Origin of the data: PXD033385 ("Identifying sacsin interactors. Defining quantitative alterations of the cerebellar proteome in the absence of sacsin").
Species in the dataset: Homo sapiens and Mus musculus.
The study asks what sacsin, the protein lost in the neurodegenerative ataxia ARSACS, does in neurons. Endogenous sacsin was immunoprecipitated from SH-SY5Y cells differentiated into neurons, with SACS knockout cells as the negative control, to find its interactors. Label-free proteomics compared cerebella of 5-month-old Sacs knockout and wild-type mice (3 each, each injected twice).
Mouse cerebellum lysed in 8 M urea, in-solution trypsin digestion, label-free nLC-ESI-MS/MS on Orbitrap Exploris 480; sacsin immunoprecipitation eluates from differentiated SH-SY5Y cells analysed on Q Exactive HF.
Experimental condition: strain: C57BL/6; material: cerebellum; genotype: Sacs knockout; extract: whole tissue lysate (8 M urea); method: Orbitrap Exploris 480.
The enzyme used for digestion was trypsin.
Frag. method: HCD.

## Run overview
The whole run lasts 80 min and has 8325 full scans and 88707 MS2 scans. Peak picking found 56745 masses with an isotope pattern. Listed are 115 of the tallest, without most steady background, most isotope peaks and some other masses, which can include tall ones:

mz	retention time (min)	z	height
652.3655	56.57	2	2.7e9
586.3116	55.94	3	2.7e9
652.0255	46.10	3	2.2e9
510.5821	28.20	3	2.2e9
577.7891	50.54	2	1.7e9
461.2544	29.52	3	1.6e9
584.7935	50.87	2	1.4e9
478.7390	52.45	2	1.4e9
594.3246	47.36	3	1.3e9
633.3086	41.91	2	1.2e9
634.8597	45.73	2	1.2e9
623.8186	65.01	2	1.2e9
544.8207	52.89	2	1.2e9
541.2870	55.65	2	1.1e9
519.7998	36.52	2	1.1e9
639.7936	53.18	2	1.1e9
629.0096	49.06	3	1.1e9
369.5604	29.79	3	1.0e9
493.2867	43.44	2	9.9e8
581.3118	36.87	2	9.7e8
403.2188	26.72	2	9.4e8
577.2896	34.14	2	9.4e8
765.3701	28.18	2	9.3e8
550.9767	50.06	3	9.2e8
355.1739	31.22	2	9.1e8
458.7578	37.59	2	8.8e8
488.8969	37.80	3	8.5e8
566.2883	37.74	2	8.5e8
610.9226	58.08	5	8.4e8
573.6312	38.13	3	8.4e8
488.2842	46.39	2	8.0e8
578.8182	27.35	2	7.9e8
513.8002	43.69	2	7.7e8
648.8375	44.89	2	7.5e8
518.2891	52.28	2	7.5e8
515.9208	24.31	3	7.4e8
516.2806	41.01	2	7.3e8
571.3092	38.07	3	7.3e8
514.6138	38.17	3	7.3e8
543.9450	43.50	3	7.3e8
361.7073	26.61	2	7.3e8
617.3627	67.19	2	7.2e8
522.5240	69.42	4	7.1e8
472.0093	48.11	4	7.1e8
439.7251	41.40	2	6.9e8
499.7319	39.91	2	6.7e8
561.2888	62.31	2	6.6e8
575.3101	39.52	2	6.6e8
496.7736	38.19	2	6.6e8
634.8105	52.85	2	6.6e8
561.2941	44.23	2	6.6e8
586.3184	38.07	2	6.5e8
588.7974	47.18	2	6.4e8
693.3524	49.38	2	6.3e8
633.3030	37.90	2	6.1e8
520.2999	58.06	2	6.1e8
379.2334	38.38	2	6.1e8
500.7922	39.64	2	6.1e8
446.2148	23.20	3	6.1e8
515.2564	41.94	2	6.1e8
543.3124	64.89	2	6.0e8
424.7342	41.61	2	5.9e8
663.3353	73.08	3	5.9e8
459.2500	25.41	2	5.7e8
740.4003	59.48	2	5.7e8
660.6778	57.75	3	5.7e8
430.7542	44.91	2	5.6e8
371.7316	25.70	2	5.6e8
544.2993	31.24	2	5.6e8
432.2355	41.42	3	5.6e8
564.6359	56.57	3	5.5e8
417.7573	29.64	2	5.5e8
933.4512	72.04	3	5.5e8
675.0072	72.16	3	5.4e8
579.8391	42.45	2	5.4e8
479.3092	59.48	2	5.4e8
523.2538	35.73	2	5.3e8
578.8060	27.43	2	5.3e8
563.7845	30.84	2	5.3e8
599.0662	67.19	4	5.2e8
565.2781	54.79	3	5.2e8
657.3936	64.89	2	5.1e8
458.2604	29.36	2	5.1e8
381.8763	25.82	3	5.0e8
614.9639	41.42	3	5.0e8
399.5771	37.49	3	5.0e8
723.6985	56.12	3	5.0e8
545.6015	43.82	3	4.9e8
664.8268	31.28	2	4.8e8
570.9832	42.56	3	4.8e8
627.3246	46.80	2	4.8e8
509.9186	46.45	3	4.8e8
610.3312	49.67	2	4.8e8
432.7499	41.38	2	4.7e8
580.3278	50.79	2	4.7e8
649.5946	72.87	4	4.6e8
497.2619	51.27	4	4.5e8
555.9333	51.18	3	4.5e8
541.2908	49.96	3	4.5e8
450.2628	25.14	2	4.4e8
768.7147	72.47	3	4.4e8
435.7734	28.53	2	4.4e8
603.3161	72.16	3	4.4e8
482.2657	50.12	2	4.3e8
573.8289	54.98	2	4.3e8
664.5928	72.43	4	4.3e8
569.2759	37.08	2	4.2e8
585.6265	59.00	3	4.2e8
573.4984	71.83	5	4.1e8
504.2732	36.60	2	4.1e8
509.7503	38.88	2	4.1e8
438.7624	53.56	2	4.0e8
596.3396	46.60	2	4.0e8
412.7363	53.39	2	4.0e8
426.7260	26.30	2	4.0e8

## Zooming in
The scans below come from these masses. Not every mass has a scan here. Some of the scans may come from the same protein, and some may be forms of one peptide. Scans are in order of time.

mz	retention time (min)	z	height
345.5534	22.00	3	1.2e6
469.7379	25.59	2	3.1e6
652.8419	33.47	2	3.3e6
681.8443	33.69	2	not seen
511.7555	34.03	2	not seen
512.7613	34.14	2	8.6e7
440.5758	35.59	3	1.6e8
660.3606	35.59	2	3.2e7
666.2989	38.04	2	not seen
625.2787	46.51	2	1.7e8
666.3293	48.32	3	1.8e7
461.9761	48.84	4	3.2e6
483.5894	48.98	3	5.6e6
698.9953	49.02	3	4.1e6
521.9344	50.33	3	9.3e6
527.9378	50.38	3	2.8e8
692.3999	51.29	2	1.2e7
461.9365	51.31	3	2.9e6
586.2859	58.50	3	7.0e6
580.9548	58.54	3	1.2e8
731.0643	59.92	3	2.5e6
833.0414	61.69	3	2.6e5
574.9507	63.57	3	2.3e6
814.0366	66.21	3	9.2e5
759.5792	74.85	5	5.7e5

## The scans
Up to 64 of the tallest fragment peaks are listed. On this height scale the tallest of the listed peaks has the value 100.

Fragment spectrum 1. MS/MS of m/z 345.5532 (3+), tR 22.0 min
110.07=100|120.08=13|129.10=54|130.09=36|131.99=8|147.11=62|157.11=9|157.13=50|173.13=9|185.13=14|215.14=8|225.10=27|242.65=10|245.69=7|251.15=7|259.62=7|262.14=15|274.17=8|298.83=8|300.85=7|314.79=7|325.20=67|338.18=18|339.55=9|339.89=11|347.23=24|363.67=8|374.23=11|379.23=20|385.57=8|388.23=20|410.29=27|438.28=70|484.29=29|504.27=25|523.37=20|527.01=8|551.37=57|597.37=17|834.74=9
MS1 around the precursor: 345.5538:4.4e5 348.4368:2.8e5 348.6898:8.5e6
Proposed peptide: RPAILHSLK 0.99
Identified fragments: 147.11: y1, 347.23: y3, 484.29: y4, 242.65: y4++, 597.37: y5, 325.20: b3, 438.28: b4, 551.37: b5, 388.23: b7++, 129.10: y1-H2O, 130.09: y1-NH3, 379.23: b7-H2O++, 410.29: a4, 523.37: a5, 339.55: parent-H2O+++, 157.13: internal AI-CO, 185.13: internal AI, 225.10: internal HS, 251.15: internal LH, 338.18: internal LHS, 110.07: imm. H, 339.89: parent-H2O+++ isotope

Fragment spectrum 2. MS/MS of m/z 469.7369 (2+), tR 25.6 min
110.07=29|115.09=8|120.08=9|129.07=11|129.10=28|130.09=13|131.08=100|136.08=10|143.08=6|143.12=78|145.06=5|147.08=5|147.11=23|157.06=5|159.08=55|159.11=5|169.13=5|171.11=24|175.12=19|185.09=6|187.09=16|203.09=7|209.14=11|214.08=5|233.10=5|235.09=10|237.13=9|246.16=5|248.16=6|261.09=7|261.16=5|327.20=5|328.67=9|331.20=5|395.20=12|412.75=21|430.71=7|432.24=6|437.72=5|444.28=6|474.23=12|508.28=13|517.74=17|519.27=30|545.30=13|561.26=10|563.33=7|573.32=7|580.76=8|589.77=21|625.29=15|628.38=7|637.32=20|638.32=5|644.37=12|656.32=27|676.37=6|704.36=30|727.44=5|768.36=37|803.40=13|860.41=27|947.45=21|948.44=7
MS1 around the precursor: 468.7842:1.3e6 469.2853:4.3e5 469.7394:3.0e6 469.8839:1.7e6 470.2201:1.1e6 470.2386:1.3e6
Proposed peptide: AVMEIM(ox)TK 0.99
Identified fragments: 147.11: y1, 248.16: y2, 395.20: y3, 508.28: y4, 637.32: y5, 768.36: y6, 171.11: b2, 129.10: y1-H2O, 130.09: y1-NH3, 331.20: y3-CH4SO, 444.28: y4-CH4SO, 573.32: y5-CH4SO, 704.36: y6-CH4SO, 143.12: a2
Likely co-fragmented peptide: SAAGSSSGFHSWAR, charge 3, m/z 469.88; its peaks: 159.08: b2, 175.12: y1, 246.16: y2, 432.24: y3, 519.27: y4, 656.32: y5, 803.40: y6, 860.41: y7, 947.45: y8

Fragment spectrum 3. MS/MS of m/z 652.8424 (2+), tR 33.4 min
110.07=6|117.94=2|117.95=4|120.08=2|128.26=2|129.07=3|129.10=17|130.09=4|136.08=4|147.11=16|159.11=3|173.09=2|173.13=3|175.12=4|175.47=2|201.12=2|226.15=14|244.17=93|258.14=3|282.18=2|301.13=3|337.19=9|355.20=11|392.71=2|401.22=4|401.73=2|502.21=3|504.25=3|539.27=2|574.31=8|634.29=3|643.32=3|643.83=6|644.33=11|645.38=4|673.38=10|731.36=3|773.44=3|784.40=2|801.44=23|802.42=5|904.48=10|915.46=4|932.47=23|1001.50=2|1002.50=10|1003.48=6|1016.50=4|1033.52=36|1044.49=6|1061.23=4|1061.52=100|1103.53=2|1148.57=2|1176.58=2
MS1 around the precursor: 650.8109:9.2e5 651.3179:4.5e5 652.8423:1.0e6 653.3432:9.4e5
Proposed peptide: RGVFNVQMEPK 0.99
Identified fragments: 147.11: y1, 244.17: y2, 504.25: y4, 1148.57: y10, 574.31: b5, 673.38: b6, 337.19: b6++, 801.44: b7, 401.22: b7++, 932.47: b8, 1061.52: b9, 129.10: y1-H2O, 130.09: y1-NH3, 226.15: y2-H2O, 355.20: y3-H2O, 392.71: b7-NH3++, 1044.49: b9-NH3, 645.38: a6, 773.44: a7, 904.48: a8, 1033.52: a9, 644.33: parent-NH3++, 120.08: imm. F

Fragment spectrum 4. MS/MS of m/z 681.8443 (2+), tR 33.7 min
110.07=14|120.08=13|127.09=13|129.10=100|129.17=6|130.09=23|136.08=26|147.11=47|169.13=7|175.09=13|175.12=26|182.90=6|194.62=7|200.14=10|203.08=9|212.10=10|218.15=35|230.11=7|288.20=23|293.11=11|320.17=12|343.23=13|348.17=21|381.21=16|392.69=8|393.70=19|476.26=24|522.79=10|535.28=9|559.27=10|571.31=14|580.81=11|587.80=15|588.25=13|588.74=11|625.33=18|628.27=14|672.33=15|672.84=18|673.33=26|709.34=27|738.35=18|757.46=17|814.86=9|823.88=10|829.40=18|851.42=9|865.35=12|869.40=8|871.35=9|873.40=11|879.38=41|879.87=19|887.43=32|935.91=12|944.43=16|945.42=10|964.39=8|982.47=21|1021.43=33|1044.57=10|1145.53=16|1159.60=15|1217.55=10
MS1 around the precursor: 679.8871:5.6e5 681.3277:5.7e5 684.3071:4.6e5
Proposed peptide: LD(-h2o)HKFDLMYAK 0.85
Identified fragments: 147.11: y1, 218.15: y2, 381.21: y3, 625.33: y5, 887.43: y7, 348.17: b3, 476.26: b4, 738.35: b6, 851.42: b7, 982.47: b8, 1145.53: b9, 129.10: y1-H2O, 130.09: y1-NH3, 200.14: y2-H2O, 320.17: a3, 672.84: parent-H2O++, 673.33: parent-NH3++, 110.07: imm. H, 120.08: imm. F, 136.08: imm. Y

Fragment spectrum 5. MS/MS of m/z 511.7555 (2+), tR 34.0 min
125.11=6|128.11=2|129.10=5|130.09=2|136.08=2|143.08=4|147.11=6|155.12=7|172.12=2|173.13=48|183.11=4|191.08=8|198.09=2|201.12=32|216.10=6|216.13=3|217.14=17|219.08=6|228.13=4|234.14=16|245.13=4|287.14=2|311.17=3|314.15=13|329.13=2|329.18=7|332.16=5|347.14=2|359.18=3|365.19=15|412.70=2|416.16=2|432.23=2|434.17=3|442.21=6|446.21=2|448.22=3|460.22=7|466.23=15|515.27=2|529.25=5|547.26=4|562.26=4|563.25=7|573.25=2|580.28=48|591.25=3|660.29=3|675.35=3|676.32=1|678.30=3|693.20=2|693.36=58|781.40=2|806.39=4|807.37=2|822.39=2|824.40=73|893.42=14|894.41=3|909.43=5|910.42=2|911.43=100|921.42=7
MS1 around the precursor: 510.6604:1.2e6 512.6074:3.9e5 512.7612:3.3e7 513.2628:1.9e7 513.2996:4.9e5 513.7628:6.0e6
Proposed peptide: no confident match

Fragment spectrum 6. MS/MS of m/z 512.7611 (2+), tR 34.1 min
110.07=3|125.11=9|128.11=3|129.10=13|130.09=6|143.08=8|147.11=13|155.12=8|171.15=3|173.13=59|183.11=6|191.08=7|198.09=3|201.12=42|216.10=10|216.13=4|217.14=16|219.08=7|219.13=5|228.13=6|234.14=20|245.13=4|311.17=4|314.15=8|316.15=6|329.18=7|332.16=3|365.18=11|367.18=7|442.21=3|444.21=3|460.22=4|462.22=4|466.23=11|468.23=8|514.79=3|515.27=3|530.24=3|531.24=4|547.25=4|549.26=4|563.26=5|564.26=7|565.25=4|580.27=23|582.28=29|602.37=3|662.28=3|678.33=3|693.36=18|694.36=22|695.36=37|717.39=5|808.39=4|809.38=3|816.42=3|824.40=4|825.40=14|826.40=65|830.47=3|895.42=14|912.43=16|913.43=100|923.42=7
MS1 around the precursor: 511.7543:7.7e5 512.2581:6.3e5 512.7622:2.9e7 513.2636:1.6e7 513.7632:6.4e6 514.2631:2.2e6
Proposed peptide: LSMINTMSK 0.99
Identified fragments: 147.11: y1, 234.14: y2, 365.18: y3, 466.23: y4, 580.27: y5, 693.36: y6, 824.40: y7, 201.12: b2, 332.16: b3, 129.10: y1-H2O, 130.09: y1-NH3, 216.13: y2-H2O, 183.11: b2-H2O, 314.15: b3-H2O, 173.13: a2, 311.17: internal INT-H2O, 329.18: internal INT, 460.22: internal MINT

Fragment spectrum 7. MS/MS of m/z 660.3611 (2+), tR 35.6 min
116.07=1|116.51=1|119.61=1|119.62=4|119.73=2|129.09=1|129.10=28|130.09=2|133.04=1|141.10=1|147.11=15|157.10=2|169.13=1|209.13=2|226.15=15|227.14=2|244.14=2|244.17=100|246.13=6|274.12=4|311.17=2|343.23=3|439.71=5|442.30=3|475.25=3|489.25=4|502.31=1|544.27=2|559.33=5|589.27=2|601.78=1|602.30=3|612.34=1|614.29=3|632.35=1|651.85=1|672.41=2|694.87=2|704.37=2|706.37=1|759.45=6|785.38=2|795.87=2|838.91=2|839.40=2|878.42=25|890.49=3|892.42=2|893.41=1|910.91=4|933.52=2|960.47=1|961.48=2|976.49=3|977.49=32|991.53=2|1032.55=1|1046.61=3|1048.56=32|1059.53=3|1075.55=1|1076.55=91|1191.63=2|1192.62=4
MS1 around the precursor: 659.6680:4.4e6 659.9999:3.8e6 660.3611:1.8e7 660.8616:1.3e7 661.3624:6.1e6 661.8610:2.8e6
Proposed peptide: C(cam)LLYRGDVVPK 0.99
Identified fragments: 147.11: y1, 244.17: y2, 343.23: y3, 442.30: y4, 933.52: y8, 1046.61: y9, 274.12: b2, 706.37: b5, 878.42: b7, 439.71: b7++, 977.49: b8, 489.25: b8++, 1076.55: b9, 129.10: y1-H2O, 130.09: y1-NH3, 226.15: y2-H2O, 227.14: y2-NH3, 1059.53: b9-NH3, 133.04: a1, 246.13: a2, 1048.56: a9, 651.85: parent-NH3++

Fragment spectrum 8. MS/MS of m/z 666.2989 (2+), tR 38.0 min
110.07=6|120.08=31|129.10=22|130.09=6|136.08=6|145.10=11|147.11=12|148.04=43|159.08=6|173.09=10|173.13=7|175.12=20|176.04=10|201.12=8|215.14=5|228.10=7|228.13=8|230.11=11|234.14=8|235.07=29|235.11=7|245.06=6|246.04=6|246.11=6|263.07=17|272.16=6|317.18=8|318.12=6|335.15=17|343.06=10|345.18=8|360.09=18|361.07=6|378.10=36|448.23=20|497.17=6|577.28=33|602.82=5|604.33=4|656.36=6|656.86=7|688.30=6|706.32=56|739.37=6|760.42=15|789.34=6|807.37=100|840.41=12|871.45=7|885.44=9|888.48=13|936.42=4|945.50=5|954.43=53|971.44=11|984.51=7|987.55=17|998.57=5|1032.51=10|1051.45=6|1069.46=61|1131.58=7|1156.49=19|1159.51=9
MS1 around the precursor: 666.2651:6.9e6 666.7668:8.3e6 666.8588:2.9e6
Proposed peptide: TAGMMTSAEAFSK 0.99
Identified fragments: 147.11: y1, 234.14: y2, 739.37: y7, 840.41: y8, 971.44: y9, 1159.51: y11, 173.09: b2, 230.11: b3, 129.10: y1-H2O, 130.09: y1-NH3, 145.10: a2, 120.08: imm. F
Likely co-fragmented peptide: TSGVVQGVASVAEK, charge 2, m/z 666.36; its peaks: 246.11: b3, 345.18: b4, 604.33: y6, 760.42: y8, 888.48: y9, 987.55: y10

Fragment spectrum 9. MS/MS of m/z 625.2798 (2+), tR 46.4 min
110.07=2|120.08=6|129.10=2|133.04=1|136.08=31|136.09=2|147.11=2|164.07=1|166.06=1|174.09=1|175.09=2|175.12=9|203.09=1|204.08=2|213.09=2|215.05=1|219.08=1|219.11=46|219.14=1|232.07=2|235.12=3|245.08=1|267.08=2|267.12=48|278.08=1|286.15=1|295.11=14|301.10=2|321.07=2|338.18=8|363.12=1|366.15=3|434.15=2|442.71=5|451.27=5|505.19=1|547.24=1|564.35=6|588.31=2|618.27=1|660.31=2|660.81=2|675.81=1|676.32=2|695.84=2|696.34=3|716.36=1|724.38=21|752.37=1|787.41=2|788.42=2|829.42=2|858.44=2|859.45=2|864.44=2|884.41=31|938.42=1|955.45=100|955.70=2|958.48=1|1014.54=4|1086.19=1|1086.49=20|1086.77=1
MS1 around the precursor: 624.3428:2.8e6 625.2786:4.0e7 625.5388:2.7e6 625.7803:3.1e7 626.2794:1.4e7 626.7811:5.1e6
Proposed peptide: YMAC(cam)C(cam)LLYR 0.99
Identified fragments: 175.12: y1, 338.18: y2, 451.27: y3, 564.35: y4, 724.38: y5, 884.41: y6, 442.71: y6++, 955.45: y7, 1086.49: y8, 295.11: b2, 366.15: b3, 938.42: y7-NH3, 267.12: a2, 175.09: internal MA-CO, 203.09: internal MA, 204.08: internal AC(cam)-CO, 232.07: internal AC(cam), 321.07: internal C(cam)C(cam), 505.19: internal AC(cam)C(cam)L, 547.24: internal C(cam)C(cam)LL, 133.04: imm. C(cam), 136.08: imm. Y

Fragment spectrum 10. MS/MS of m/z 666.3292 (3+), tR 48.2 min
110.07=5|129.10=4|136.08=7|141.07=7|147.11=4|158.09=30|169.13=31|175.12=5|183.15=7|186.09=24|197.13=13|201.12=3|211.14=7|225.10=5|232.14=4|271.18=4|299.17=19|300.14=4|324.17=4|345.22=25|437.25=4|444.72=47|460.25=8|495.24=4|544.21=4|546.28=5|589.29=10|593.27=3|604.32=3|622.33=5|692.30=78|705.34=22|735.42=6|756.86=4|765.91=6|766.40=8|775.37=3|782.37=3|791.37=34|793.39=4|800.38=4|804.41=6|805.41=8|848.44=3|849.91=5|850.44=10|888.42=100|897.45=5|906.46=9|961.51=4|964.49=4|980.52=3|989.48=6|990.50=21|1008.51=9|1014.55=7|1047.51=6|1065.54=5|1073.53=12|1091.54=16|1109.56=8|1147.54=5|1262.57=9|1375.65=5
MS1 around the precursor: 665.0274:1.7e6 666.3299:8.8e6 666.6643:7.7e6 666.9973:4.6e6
Proposed peptide: NALVSHLDGTTPVCEDIGR 0.99
Identified fragments: 175.12: y1, 232.14: y2, 345.22: y3, 460.25: y4, 589.29: y5, 692.30: y6, 791.37: y7, 888.42: y8, 444.72: y8++, 989.48: y9, 495.24: y9++, 1147.54: y11, 1262.57: y12, 1375.65: y13, 756.86: y14++, 800.38: y15++, 849.91: y16++, 906.46: y17++, 186.09: b2, 299.17: b3, 622.33: b6, 735.42: b7, 850.44: b8, 1008.51: b10, 1109.56: b11, 897.45: y17-H2O++, 604.32: b6-H2O, 990.50: b10-H2O, 1091.54: b11-H2O, 546.28: b11-H2O++, 158.09: a2, 271.18: a3, 980.52: a10, 169.13: internal PV-CO, 197.13: internal PV, 225.10: internal SH, 300.14: internal PVC, 324.17: internal VSH, 437.25: internal LVSH, 544.21: internal PVCED, 110.07: imm. H

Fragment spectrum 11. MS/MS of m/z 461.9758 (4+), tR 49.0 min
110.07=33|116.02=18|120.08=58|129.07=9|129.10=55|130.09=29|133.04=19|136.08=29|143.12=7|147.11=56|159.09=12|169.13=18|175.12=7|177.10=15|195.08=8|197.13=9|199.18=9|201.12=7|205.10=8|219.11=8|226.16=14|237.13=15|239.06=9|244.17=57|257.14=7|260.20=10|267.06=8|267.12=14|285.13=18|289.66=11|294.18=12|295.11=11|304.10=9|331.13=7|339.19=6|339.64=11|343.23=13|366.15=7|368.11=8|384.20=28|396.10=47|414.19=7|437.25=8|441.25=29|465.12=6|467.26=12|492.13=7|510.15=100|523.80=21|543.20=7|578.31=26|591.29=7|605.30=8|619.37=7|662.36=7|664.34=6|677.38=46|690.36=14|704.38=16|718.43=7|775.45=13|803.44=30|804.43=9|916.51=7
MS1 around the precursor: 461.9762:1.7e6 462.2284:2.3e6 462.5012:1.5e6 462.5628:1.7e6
Against scan 7, the neutral mass is about 525.17 Da heavier. Shared peaks include that scan's y1, y2 and y3.
Proposed peptide: YMAC(cam)C(cam)LLYRGDVVPK 0.99
Identified fragments: 147.11: y1, 244.17: y2, 343.23: y3, 467.26: y8++, 523.80: y9++, 295.11: b2, 366.15: b3, 129.10: y1-H2O, 130.09: y1-NH3, 226.16: y2-H2O, 267.12: a2, 133.04: imm. C(cam), 136.08: imm. Y

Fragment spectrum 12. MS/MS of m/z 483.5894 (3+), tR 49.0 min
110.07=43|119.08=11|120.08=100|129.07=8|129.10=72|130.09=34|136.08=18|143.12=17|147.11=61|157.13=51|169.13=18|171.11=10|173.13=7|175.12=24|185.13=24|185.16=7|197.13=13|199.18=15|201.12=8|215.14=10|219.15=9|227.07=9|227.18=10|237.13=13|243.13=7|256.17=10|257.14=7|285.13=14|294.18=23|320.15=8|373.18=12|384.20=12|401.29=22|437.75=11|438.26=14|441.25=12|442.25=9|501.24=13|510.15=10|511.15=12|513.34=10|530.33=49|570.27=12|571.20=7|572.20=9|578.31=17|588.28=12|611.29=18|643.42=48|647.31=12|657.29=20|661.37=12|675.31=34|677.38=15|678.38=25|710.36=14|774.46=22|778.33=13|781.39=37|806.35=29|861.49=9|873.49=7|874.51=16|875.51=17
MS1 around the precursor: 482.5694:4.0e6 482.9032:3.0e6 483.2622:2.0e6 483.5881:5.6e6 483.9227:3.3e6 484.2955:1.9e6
Proposed peptide: RSEQSSMLELLR 0.99
Identified fragments: 175.12: y1, 401.29: y3, 530.33: y4, 643.42: y5, 774.46: y6, 861.49: y7, 373.18: b3, 501.24: b4, 588.28: b5, 675.31: b6, 806.35: b7, 570.27: b5-H2O, 657.29: b6-H2O, 647.31: a6

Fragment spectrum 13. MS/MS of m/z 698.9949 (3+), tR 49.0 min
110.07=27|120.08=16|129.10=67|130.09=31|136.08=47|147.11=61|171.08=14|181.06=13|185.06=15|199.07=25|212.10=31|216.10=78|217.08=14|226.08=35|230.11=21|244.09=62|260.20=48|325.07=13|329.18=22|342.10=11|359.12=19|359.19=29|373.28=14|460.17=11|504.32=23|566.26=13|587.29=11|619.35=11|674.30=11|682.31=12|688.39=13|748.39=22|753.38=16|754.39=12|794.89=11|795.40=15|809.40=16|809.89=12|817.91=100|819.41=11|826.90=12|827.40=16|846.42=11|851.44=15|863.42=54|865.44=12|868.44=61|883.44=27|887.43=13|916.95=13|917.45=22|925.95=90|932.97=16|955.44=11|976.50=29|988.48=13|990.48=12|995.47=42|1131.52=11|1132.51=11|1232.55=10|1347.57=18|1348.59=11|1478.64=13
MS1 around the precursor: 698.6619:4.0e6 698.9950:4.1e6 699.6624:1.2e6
Proposed peptide: NEDTPNRQYLDEDMLLK isolated at M+1 0.90
Identified fragments: 147.11: y1, 260.20: y2, 373.28: y3, 504.32: y4, 619.35: y5, 748.39: y6, 863.42: y7, 976.50: y8, 817.91: y13++, 868.44: y14++, 925.95: y15++, 990.48: y16++, 244.09: b2, 460.17: b4, 129.10: y1-H2O, 130.09: y1-NH3, 809.40: y13-NH3++, 916.95: y15-H2O++, 226.08: b2-H2O, 342.10: b3-NH3, 216.10: a2, 199.07: internal DT-H2O, 212.10: internal PN, 217.08: internal DT, 136.08: imm. Y, 917.45: y15-H2O++ isotope

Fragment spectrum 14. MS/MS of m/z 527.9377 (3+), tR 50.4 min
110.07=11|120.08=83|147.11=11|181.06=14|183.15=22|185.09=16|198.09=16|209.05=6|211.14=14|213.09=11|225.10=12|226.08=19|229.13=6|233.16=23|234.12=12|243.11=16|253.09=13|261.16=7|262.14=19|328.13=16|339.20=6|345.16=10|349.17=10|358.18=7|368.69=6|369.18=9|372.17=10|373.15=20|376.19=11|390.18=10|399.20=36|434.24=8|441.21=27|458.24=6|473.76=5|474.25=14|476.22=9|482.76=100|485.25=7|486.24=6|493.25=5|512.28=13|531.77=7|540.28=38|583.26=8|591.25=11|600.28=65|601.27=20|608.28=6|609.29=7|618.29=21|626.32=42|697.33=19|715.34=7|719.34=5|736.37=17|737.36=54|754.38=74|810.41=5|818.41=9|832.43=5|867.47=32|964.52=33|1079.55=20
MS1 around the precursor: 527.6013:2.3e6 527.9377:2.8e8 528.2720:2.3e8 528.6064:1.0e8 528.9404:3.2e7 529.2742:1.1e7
Proposed peptide: QNFIDPLQNLHDK 0.99
Identified fragments: 147.11: y1, 262.14: y2, 399.20: y3, 512.28: y4, 626.32: y5, 754.38: y6, 867.47: y7, 434.24: y7++, 964.52: y8, 482.76: y8++, 1079.55: y9, 540.28: y9++, 243.11: b2, 390.18: b3, 618.29: b5, 715.34: b6, 736.37: y6-H2O, 737.36: y6-NH3, 368.69: y6-H2O++, 369.18: y6-NH3++, 473.76: y8-H2O++, 474.25: y8-NH3++, 531.77: y9-NH3++, 225.10: b2-H2O, 226.08: b2-NH3, 372.17: b3-H2O, 373.15: b3-NH3, 485.25: b4-H2O, 486.24: b4-NH3, 600.28: b5-H2O, 697.33: b6-H2O, 810.41: b7-H2O, 183.15: internal PL-CO, 185.09: internal DP-CO, 211.14: internal PL, 213.09: internal DP, 233.16: internal FI-CO, 253.09: internal HD, 261.16: internal FI, 339.20: internal PLQ, 376.19: internal FID, 493.25: internal QNLH, 110.07: imm. H, 120.08: imm. F

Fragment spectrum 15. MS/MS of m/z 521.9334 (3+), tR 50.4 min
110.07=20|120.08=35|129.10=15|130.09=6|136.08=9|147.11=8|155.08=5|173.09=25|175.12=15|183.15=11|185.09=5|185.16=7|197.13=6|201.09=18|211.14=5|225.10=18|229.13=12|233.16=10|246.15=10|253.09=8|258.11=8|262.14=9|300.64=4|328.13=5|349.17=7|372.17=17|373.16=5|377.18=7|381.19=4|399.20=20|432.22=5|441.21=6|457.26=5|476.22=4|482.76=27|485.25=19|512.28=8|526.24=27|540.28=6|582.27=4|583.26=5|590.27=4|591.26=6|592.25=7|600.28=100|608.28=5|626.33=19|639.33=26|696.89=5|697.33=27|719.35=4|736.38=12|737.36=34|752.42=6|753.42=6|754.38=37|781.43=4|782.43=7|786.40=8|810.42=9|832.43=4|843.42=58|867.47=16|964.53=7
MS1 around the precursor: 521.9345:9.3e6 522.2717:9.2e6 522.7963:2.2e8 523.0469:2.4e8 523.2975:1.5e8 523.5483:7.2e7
Compared with scan 14, this peptide measures about 18.01 Da lighter. Shared peaks include that scan's y2, y3, y4, y5, y6, y7, y8 and y8++. Shifted by that mass: scan 14's b5 to 600.28, b6 to 697.33.
Proposed peptide: QNFID(-h2o)PLQNLHDK 0.70
Identified fragments: 147.11: y1, 262.14: y2, 399.20: y3, 512.28: y4, 626.33: y5, 754.38: y6, 867.47: y7, 964.53: y8, 482.76: y8++, 600.28: b5, 697.33: b6, 810.42: b7, 129.10: y1-H2O, 130.09: y1-NH3, 381.19: y3-H2O, 736.38: y6-H2O, 737.36: y6-NH3, 225.10: b2-H2O, 372.17: b3-H2O, 485.25: b4-H2O, 582.27: b5-H2O, 583.26: b5-NH3, 183.15: internal PL-CO, 211.14: internal PL, 253.09: internal HD, 110.07: imm. H, 120.08: imm. F

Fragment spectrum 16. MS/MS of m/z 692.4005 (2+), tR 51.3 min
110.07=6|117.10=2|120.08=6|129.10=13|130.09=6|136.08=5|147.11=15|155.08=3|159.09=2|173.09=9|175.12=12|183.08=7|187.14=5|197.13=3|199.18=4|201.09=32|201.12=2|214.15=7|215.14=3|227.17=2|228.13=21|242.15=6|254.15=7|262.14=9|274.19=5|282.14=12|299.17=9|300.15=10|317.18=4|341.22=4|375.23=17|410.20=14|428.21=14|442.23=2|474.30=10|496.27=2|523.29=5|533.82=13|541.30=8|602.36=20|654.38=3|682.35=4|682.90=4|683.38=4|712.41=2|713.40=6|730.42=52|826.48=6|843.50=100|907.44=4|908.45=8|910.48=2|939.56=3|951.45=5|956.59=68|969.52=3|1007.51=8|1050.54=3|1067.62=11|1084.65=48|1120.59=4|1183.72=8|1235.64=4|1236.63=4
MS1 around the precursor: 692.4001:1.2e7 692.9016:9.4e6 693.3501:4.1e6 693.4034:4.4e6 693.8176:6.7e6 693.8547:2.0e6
Proposed peptide: Q(deam)AVQILQQVTVR 0.99
Identified fragments: 175.12: y1, 274.19: y2, 375.23: y3, 474.30: y4, 602.36: y5, 730.42: y6, 843.50: y7, 956.59: y8, 1084.65: y9, 1183.72: y10, 201.09: b2, 300.15: b3, 428.21: b4, 541.30: b5, 654.38: b6, 712.41: y6-H2O, 713.40: y6-NH3, 826.48: y7-NH3, 939.56: y8-NH3, 1067.62: y9-NH3, 533.82: y9-H2O++, 183.08: b2-H2O, 282.14: b3-H2O, 410.20: b4-H2O, 523.29: b5-H2O, 173.09: a2, 199.18: internal IL-CO, 201.12: internal VT, 214.15: internal QI-CO, 227.17: internal IL, 228.13: internal VQ, 242.15: internal QI, 299.17: internal AVQ, 341.22: internal VQI

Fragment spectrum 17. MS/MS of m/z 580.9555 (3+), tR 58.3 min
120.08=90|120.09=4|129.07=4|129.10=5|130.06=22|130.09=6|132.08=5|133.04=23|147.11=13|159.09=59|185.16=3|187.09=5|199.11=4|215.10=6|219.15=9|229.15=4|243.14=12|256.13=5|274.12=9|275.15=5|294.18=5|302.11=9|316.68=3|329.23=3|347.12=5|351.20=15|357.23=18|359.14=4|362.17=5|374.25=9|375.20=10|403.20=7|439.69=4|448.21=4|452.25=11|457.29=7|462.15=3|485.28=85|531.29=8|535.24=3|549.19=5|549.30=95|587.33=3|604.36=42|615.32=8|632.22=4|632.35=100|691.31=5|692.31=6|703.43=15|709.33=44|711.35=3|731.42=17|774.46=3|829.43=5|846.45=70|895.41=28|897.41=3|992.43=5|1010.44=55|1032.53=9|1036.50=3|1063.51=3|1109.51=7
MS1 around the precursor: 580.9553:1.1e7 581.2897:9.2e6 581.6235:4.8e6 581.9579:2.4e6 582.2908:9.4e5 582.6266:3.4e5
Proposed peptide: RSIQFVDWC(cam)PTGFK 0.99
Identified fragments: 147.11: y1, 294.18: y2, 351.20: y3, 452.25: y4, 549.30: y5, 275.15: y5++, 709.33: y6, 895.41: y7, 448.21: y7++, 1010.44: y8, 1109.51: y9, 357.23: b3, 485.28: b4, 243.14: b4++, 632.35: b5, 316.68: b5++, 731.42: b6, 846.45: b7, 1032.53: b8, 129.10: y1-H2O, 130.09: y1-NH3, 531.29: y5-H2O, 692.31: y6-NH3, 439.69: y7-NH3++, 992.43: y8-H2O, 615.32: b5-NH3, 829.43: b7-NH3, 329.23: a3, 457.29: a4, 604.36: a5, 703.43: a6, 199.11: internal PT, 215.10: internal VD, 256.13: internal PTG, 274.12: internal DW-CO, 302.11: internal DW, 347.12: internal WC(cam), 359.14: internal C(cam)PT, 362.17: internal FVD, 375.20: internal QFV, 403.20: internal PTGF, 120.08: imm. F, 133.04: imm. C(cam), 159.09: imm. W

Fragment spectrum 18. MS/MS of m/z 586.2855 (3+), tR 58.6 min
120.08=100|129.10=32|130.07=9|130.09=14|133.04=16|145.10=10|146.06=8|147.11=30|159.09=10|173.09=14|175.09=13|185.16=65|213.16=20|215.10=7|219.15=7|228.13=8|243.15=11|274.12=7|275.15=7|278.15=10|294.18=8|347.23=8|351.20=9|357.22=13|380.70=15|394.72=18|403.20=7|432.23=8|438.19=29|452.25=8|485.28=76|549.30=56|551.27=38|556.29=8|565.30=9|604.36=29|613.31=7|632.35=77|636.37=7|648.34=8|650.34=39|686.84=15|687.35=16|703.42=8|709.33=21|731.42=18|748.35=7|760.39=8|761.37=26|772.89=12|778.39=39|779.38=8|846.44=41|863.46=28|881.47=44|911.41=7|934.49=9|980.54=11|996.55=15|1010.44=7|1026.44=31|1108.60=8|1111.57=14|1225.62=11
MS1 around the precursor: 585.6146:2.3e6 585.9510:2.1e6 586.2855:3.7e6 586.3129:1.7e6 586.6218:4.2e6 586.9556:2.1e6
Against scan 17, the neutral mass is about 15.99 Da heavier. Shared peaks include that scan's b7, y1, y2, y3, y4, y5, y5++ and y6. Shifted by that mass: that scan's y7 to 911.41, y8 to 1026.44.
Proposed peptide: RSIQFVDW(ox)C(cam)PTGFK 0.90
Identified fragments: 147.11: y1, 294.18: y2, 351.20: y3, 452.25: y4, 549.30: y5, 275.15: y5++, 709.33: y6, 911.41: y7, 1026.44: y8, 357.22: b3, 485.28: b4, 243.15: b4++, 632.35: b5, 731.42: b6, 846.44: b7, 129.10: y1-H2O, 130.09: y1-NH3, 748.35: y12-H2O++, 604.36: a5, 703.42: a6, 215.10: internal VD, 403.20: internal PTGF, 120.08: imm. F, 133.04: imm. C(cam), 159.09: imm. W

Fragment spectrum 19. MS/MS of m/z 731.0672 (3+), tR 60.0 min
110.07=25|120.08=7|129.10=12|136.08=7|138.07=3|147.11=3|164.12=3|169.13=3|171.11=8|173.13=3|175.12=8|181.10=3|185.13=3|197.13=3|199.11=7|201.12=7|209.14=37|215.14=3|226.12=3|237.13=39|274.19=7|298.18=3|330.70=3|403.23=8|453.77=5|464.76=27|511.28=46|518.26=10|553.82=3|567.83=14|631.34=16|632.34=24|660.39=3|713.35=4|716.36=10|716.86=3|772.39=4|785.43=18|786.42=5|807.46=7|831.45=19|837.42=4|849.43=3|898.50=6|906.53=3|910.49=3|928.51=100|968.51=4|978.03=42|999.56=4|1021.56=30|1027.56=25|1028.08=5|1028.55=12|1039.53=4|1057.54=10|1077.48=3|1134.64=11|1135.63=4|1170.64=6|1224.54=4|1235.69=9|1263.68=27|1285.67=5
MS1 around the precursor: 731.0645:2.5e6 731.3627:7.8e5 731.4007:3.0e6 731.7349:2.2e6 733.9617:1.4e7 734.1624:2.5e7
Proposed peptide: HVPRAVFVDLEPTVIDEVR 0.99
Identified fragments: 175.12: y1, 274.19: y2, 403.23: y3, 518.26: y4, 631.34: y5, 831.45: y7, 928.51: y8, 464.76: y8++, 1057.54: y9, 1170.64: y10, 1285.67: y11, 978.03: y17++, 1027.56: y18++, 237.13: b2, 660.39: b6, 330.70: b6++, 807.46: b7, 906.53: b8, 453.77: b8++, 1021.56: b9, 511.28: b9++, 1134.64: b10, 567.83: b10++, 1263.68: b11, 632.34: b11++, 910.49: y8-H2O, 1039.53: y9-H2O, 209.14: a2, 1235.69: a11, 169.13: internal VP-CO, 171.11: internal AV, 173.13: internal TV-CO, 181.10: internal PT-H2O, 197.13: internal VP, 199.11: internal PT, 201.12: internal TV, 298.18: internal PTV, 110.07: imm. H, 120.08: imm. F

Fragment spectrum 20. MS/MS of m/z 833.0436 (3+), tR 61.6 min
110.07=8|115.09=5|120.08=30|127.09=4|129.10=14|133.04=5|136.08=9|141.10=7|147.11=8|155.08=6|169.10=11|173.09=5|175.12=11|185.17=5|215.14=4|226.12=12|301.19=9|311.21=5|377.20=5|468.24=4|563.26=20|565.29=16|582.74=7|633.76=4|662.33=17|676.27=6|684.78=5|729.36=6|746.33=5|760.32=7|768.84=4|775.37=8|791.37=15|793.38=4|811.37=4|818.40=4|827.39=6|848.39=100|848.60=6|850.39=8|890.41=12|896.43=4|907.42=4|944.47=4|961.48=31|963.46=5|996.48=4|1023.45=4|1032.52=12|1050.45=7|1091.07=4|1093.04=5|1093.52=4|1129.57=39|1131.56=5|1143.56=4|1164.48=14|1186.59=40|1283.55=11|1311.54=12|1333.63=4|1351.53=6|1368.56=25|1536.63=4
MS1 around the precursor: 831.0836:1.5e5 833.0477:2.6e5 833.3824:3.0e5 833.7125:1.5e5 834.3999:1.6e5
Proposed peptide: FGRELGDDC(cam)NFGPALGEVGEAMR 0.99
Identified fragments: 175.12: y1, 377.20: y3, 563.26: y5, 662.33: y6, 791.37: y7, 848.39: y8, 961.48: y9, 1032.52: y10, 1129.57: y11, 565.29: y11++, 1186.59: y12, 775.37: b7, 890.41: b8, 1050.45: b9, 1164.48: b10, 582.74: b10++, 1311.54: b11, 1368.56: b12, 684.78: b12++, 1536.63: b14, 768.84: b14++, 1351.53: b12-NH3, 676.27: b12-NH3++, 760.32: b14-NH3++, 1283.55: a11, 827.39: parent-NH3+++, 127.09: internal GP-CO, 141.10: internal PA-CO, 155.08: internal GP, 169.10: internal PA, 226.12: internal GPA, 468.24: internal PALGE, 120.08: imm. F, 133.04: imm. C(cam)

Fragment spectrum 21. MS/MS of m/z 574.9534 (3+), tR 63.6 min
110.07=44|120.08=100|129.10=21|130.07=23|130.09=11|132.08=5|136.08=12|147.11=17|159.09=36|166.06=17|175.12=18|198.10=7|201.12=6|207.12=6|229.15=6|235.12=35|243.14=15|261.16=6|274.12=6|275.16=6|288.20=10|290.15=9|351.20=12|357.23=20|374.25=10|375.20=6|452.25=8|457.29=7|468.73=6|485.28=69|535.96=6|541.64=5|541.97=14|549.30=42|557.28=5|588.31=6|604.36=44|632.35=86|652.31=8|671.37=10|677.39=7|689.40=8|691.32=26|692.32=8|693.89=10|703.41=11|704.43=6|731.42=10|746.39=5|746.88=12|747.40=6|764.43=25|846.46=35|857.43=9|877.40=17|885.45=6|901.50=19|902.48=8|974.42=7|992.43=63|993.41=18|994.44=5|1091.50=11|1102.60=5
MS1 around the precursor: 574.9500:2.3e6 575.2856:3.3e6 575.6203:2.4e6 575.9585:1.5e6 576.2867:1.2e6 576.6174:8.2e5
Proposed peptide: none found

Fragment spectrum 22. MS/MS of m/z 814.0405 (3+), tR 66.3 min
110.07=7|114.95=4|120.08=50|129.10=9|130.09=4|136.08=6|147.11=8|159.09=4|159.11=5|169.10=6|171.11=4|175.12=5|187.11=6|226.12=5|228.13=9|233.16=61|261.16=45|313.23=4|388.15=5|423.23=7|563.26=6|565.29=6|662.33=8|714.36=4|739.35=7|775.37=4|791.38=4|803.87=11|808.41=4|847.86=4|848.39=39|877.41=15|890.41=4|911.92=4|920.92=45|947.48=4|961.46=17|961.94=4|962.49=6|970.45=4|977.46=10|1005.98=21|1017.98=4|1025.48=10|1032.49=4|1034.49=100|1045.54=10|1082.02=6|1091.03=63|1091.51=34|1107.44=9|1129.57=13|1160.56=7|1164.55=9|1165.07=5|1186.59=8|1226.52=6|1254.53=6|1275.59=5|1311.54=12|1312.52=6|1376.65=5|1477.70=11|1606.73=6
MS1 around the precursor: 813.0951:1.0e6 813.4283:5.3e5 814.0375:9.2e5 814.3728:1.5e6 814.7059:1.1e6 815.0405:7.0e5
Compared with scan 20, this peptide measures about 57.01 Da lighter. Shared peaks include that scan's y6, y7, y8, y9, y10, y11, y11++ and y12. Moved by the same mass: that scan's b11 to 1254.53, b12 to 1311.54.
Proposed peptide: FGRELGDDCNFGPALGEVGEAMR 0.99
Identified fragments: 175.12: y1, 563.26: y5, 662.33: y6, 791.38: y7, 848.39: y8, 961.46: y9, 1032.49: y10, 1129.57: y11, 565.29: y11++, 1186.59: y12, 775.37: b7, 890.41: b8, 1107.44: b10, 1254.53: b11, 1311.54: b12, 1226.52: a11, 226.12: internal GPA, 120.08: imm. F

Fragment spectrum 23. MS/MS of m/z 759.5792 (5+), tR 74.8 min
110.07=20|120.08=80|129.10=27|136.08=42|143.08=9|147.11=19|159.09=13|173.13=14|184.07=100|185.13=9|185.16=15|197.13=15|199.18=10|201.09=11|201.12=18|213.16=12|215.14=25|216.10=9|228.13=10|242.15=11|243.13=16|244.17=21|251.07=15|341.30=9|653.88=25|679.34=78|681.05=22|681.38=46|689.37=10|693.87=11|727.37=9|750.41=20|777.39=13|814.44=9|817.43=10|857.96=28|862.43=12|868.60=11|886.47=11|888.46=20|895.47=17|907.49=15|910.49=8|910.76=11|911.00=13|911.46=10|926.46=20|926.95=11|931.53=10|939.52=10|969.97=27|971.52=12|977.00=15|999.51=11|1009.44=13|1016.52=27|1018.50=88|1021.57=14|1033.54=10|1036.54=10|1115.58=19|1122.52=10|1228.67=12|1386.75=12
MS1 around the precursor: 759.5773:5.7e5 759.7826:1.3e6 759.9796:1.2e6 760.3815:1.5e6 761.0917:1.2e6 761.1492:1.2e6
Proposed peptide: EIAESSMFNLLEMDIEQVSQLSALVQAQLEYHK 0.99
Identified fragments: 147.11: y1, 817.43: y6, 888.46: y7, 1016.52: y8, 1115.58: y9, 1228.67: y10, 1386.75: y12, 693.87: y12++, 750.41: y13++, 814.44: y14++, 857.96: y15++, 907.49: y16++, 971.52: y17++, 243.13: b2, 1009.44: b9, 1122.52: b10, 129.10: y1-H2O, 215.14: a2, 110.07: imm. H, 120.08: imm. F, 136.08: imm. Y

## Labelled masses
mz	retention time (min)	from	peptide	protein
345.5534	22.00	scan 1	RPAILHSLK	Stxbp5l (or a close relative)
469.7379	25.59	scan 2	AVMEIM(ox)TK	Sh3gl2
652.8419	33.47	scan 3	RGVFNVQMEPK	Eif2s1
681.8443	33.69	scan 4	LD(-h2o)HKFDLMYAK	Tuba1b (or a close relative)
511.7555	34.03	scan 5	unlabelled	-
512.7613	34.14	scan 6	LSMINTMSK	Sh3gl2
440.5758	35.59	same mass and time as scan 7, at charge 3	C(cam)LLYRGDVVPK	Tuba1b (or a close relative)
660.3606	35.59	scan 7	C(cam)LLYRGDVVPK	Tuba1b (or a close relative)
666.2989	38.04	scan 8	TAGMMTSAEAFSK	Stxbp5l
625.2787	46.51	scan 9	YMAC(cam)C(cam)LLYR	Tuba1b (or a close relative)
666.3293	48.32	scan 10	NALVSHLDGTTPVCEDIGR	Uqcrc1
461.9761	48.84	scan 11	YMAC(cam)C(cam)LLYRGDVVPK	Tuba1b (or a close relative)
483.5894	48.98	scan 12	RSEQSSMLELLR	Vps53
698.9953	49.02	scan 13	NEDTPNRQYLDEDMLLK isolated at M+1	Scg2
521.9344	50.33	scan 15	QNFID(-h2o)PLQNLHDK (uncertain)	Sh3gl2, if the peptide is right
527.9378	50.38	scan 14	QNFIDPLQNLHDK	Sh3gl2
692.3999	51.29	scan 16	Q(deam)AVQILQQVTVR	Sh3gl2
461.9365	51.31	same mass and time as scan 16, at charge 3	Q(deam)AVQILQQVTVR	Sh3gl2
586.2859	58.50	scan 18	RSIQFVDW(ox)C(cam)PTGFK	Tuba1b (or a close relative)
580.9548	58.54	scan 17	RSIQFVDWC(cam)PTGFK	Tuba1b (or a close relative)
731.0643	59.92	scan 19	HVPRAVFVDLEPTVIDEVR	Tuba1b (or a close relative)
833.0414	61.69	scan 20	FGRELGDDC(cam)NFGPALGEVGEAMR	Sh3gl2
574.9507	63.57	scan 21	unlabelled	-
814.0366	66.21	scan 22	FGRELGDDCNFGPALGEVGEAMR	Sh3gl2
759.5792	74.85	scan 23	EIAESSMFNLLEMDIEQVSQLSALVQAQLEYHK	Sh3gl2

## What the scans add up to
- Scans 1 and 8: 2 peptides of Syntaxin-binding protein 5-like (Stxbp5l, Q5DQR4). These scans cover residues 143-151 and 1156-1168 of its 1185 residues. 1 of the peptides could also come from a close relative.
- Scans 2, 6, 14, 16, 20, 22 and 23: 6 peptides of Endophilin-A1 (Sh3gl2, Q62420). These scans cover residues 46-53, 68-76, 100-122, 137-149 and 195-239 of its 352 residues. Scan 15 may belong here too.
- Scans 4, 7, 9, 11, 17, 18 and 19: 6 peptides of Tubulin alpha-1B chain (Tuba1b, P05213). These scans cover residues 61-79, 312-326, 339-352 and 391-401 of its 451 residues. Each could also come from a close relative.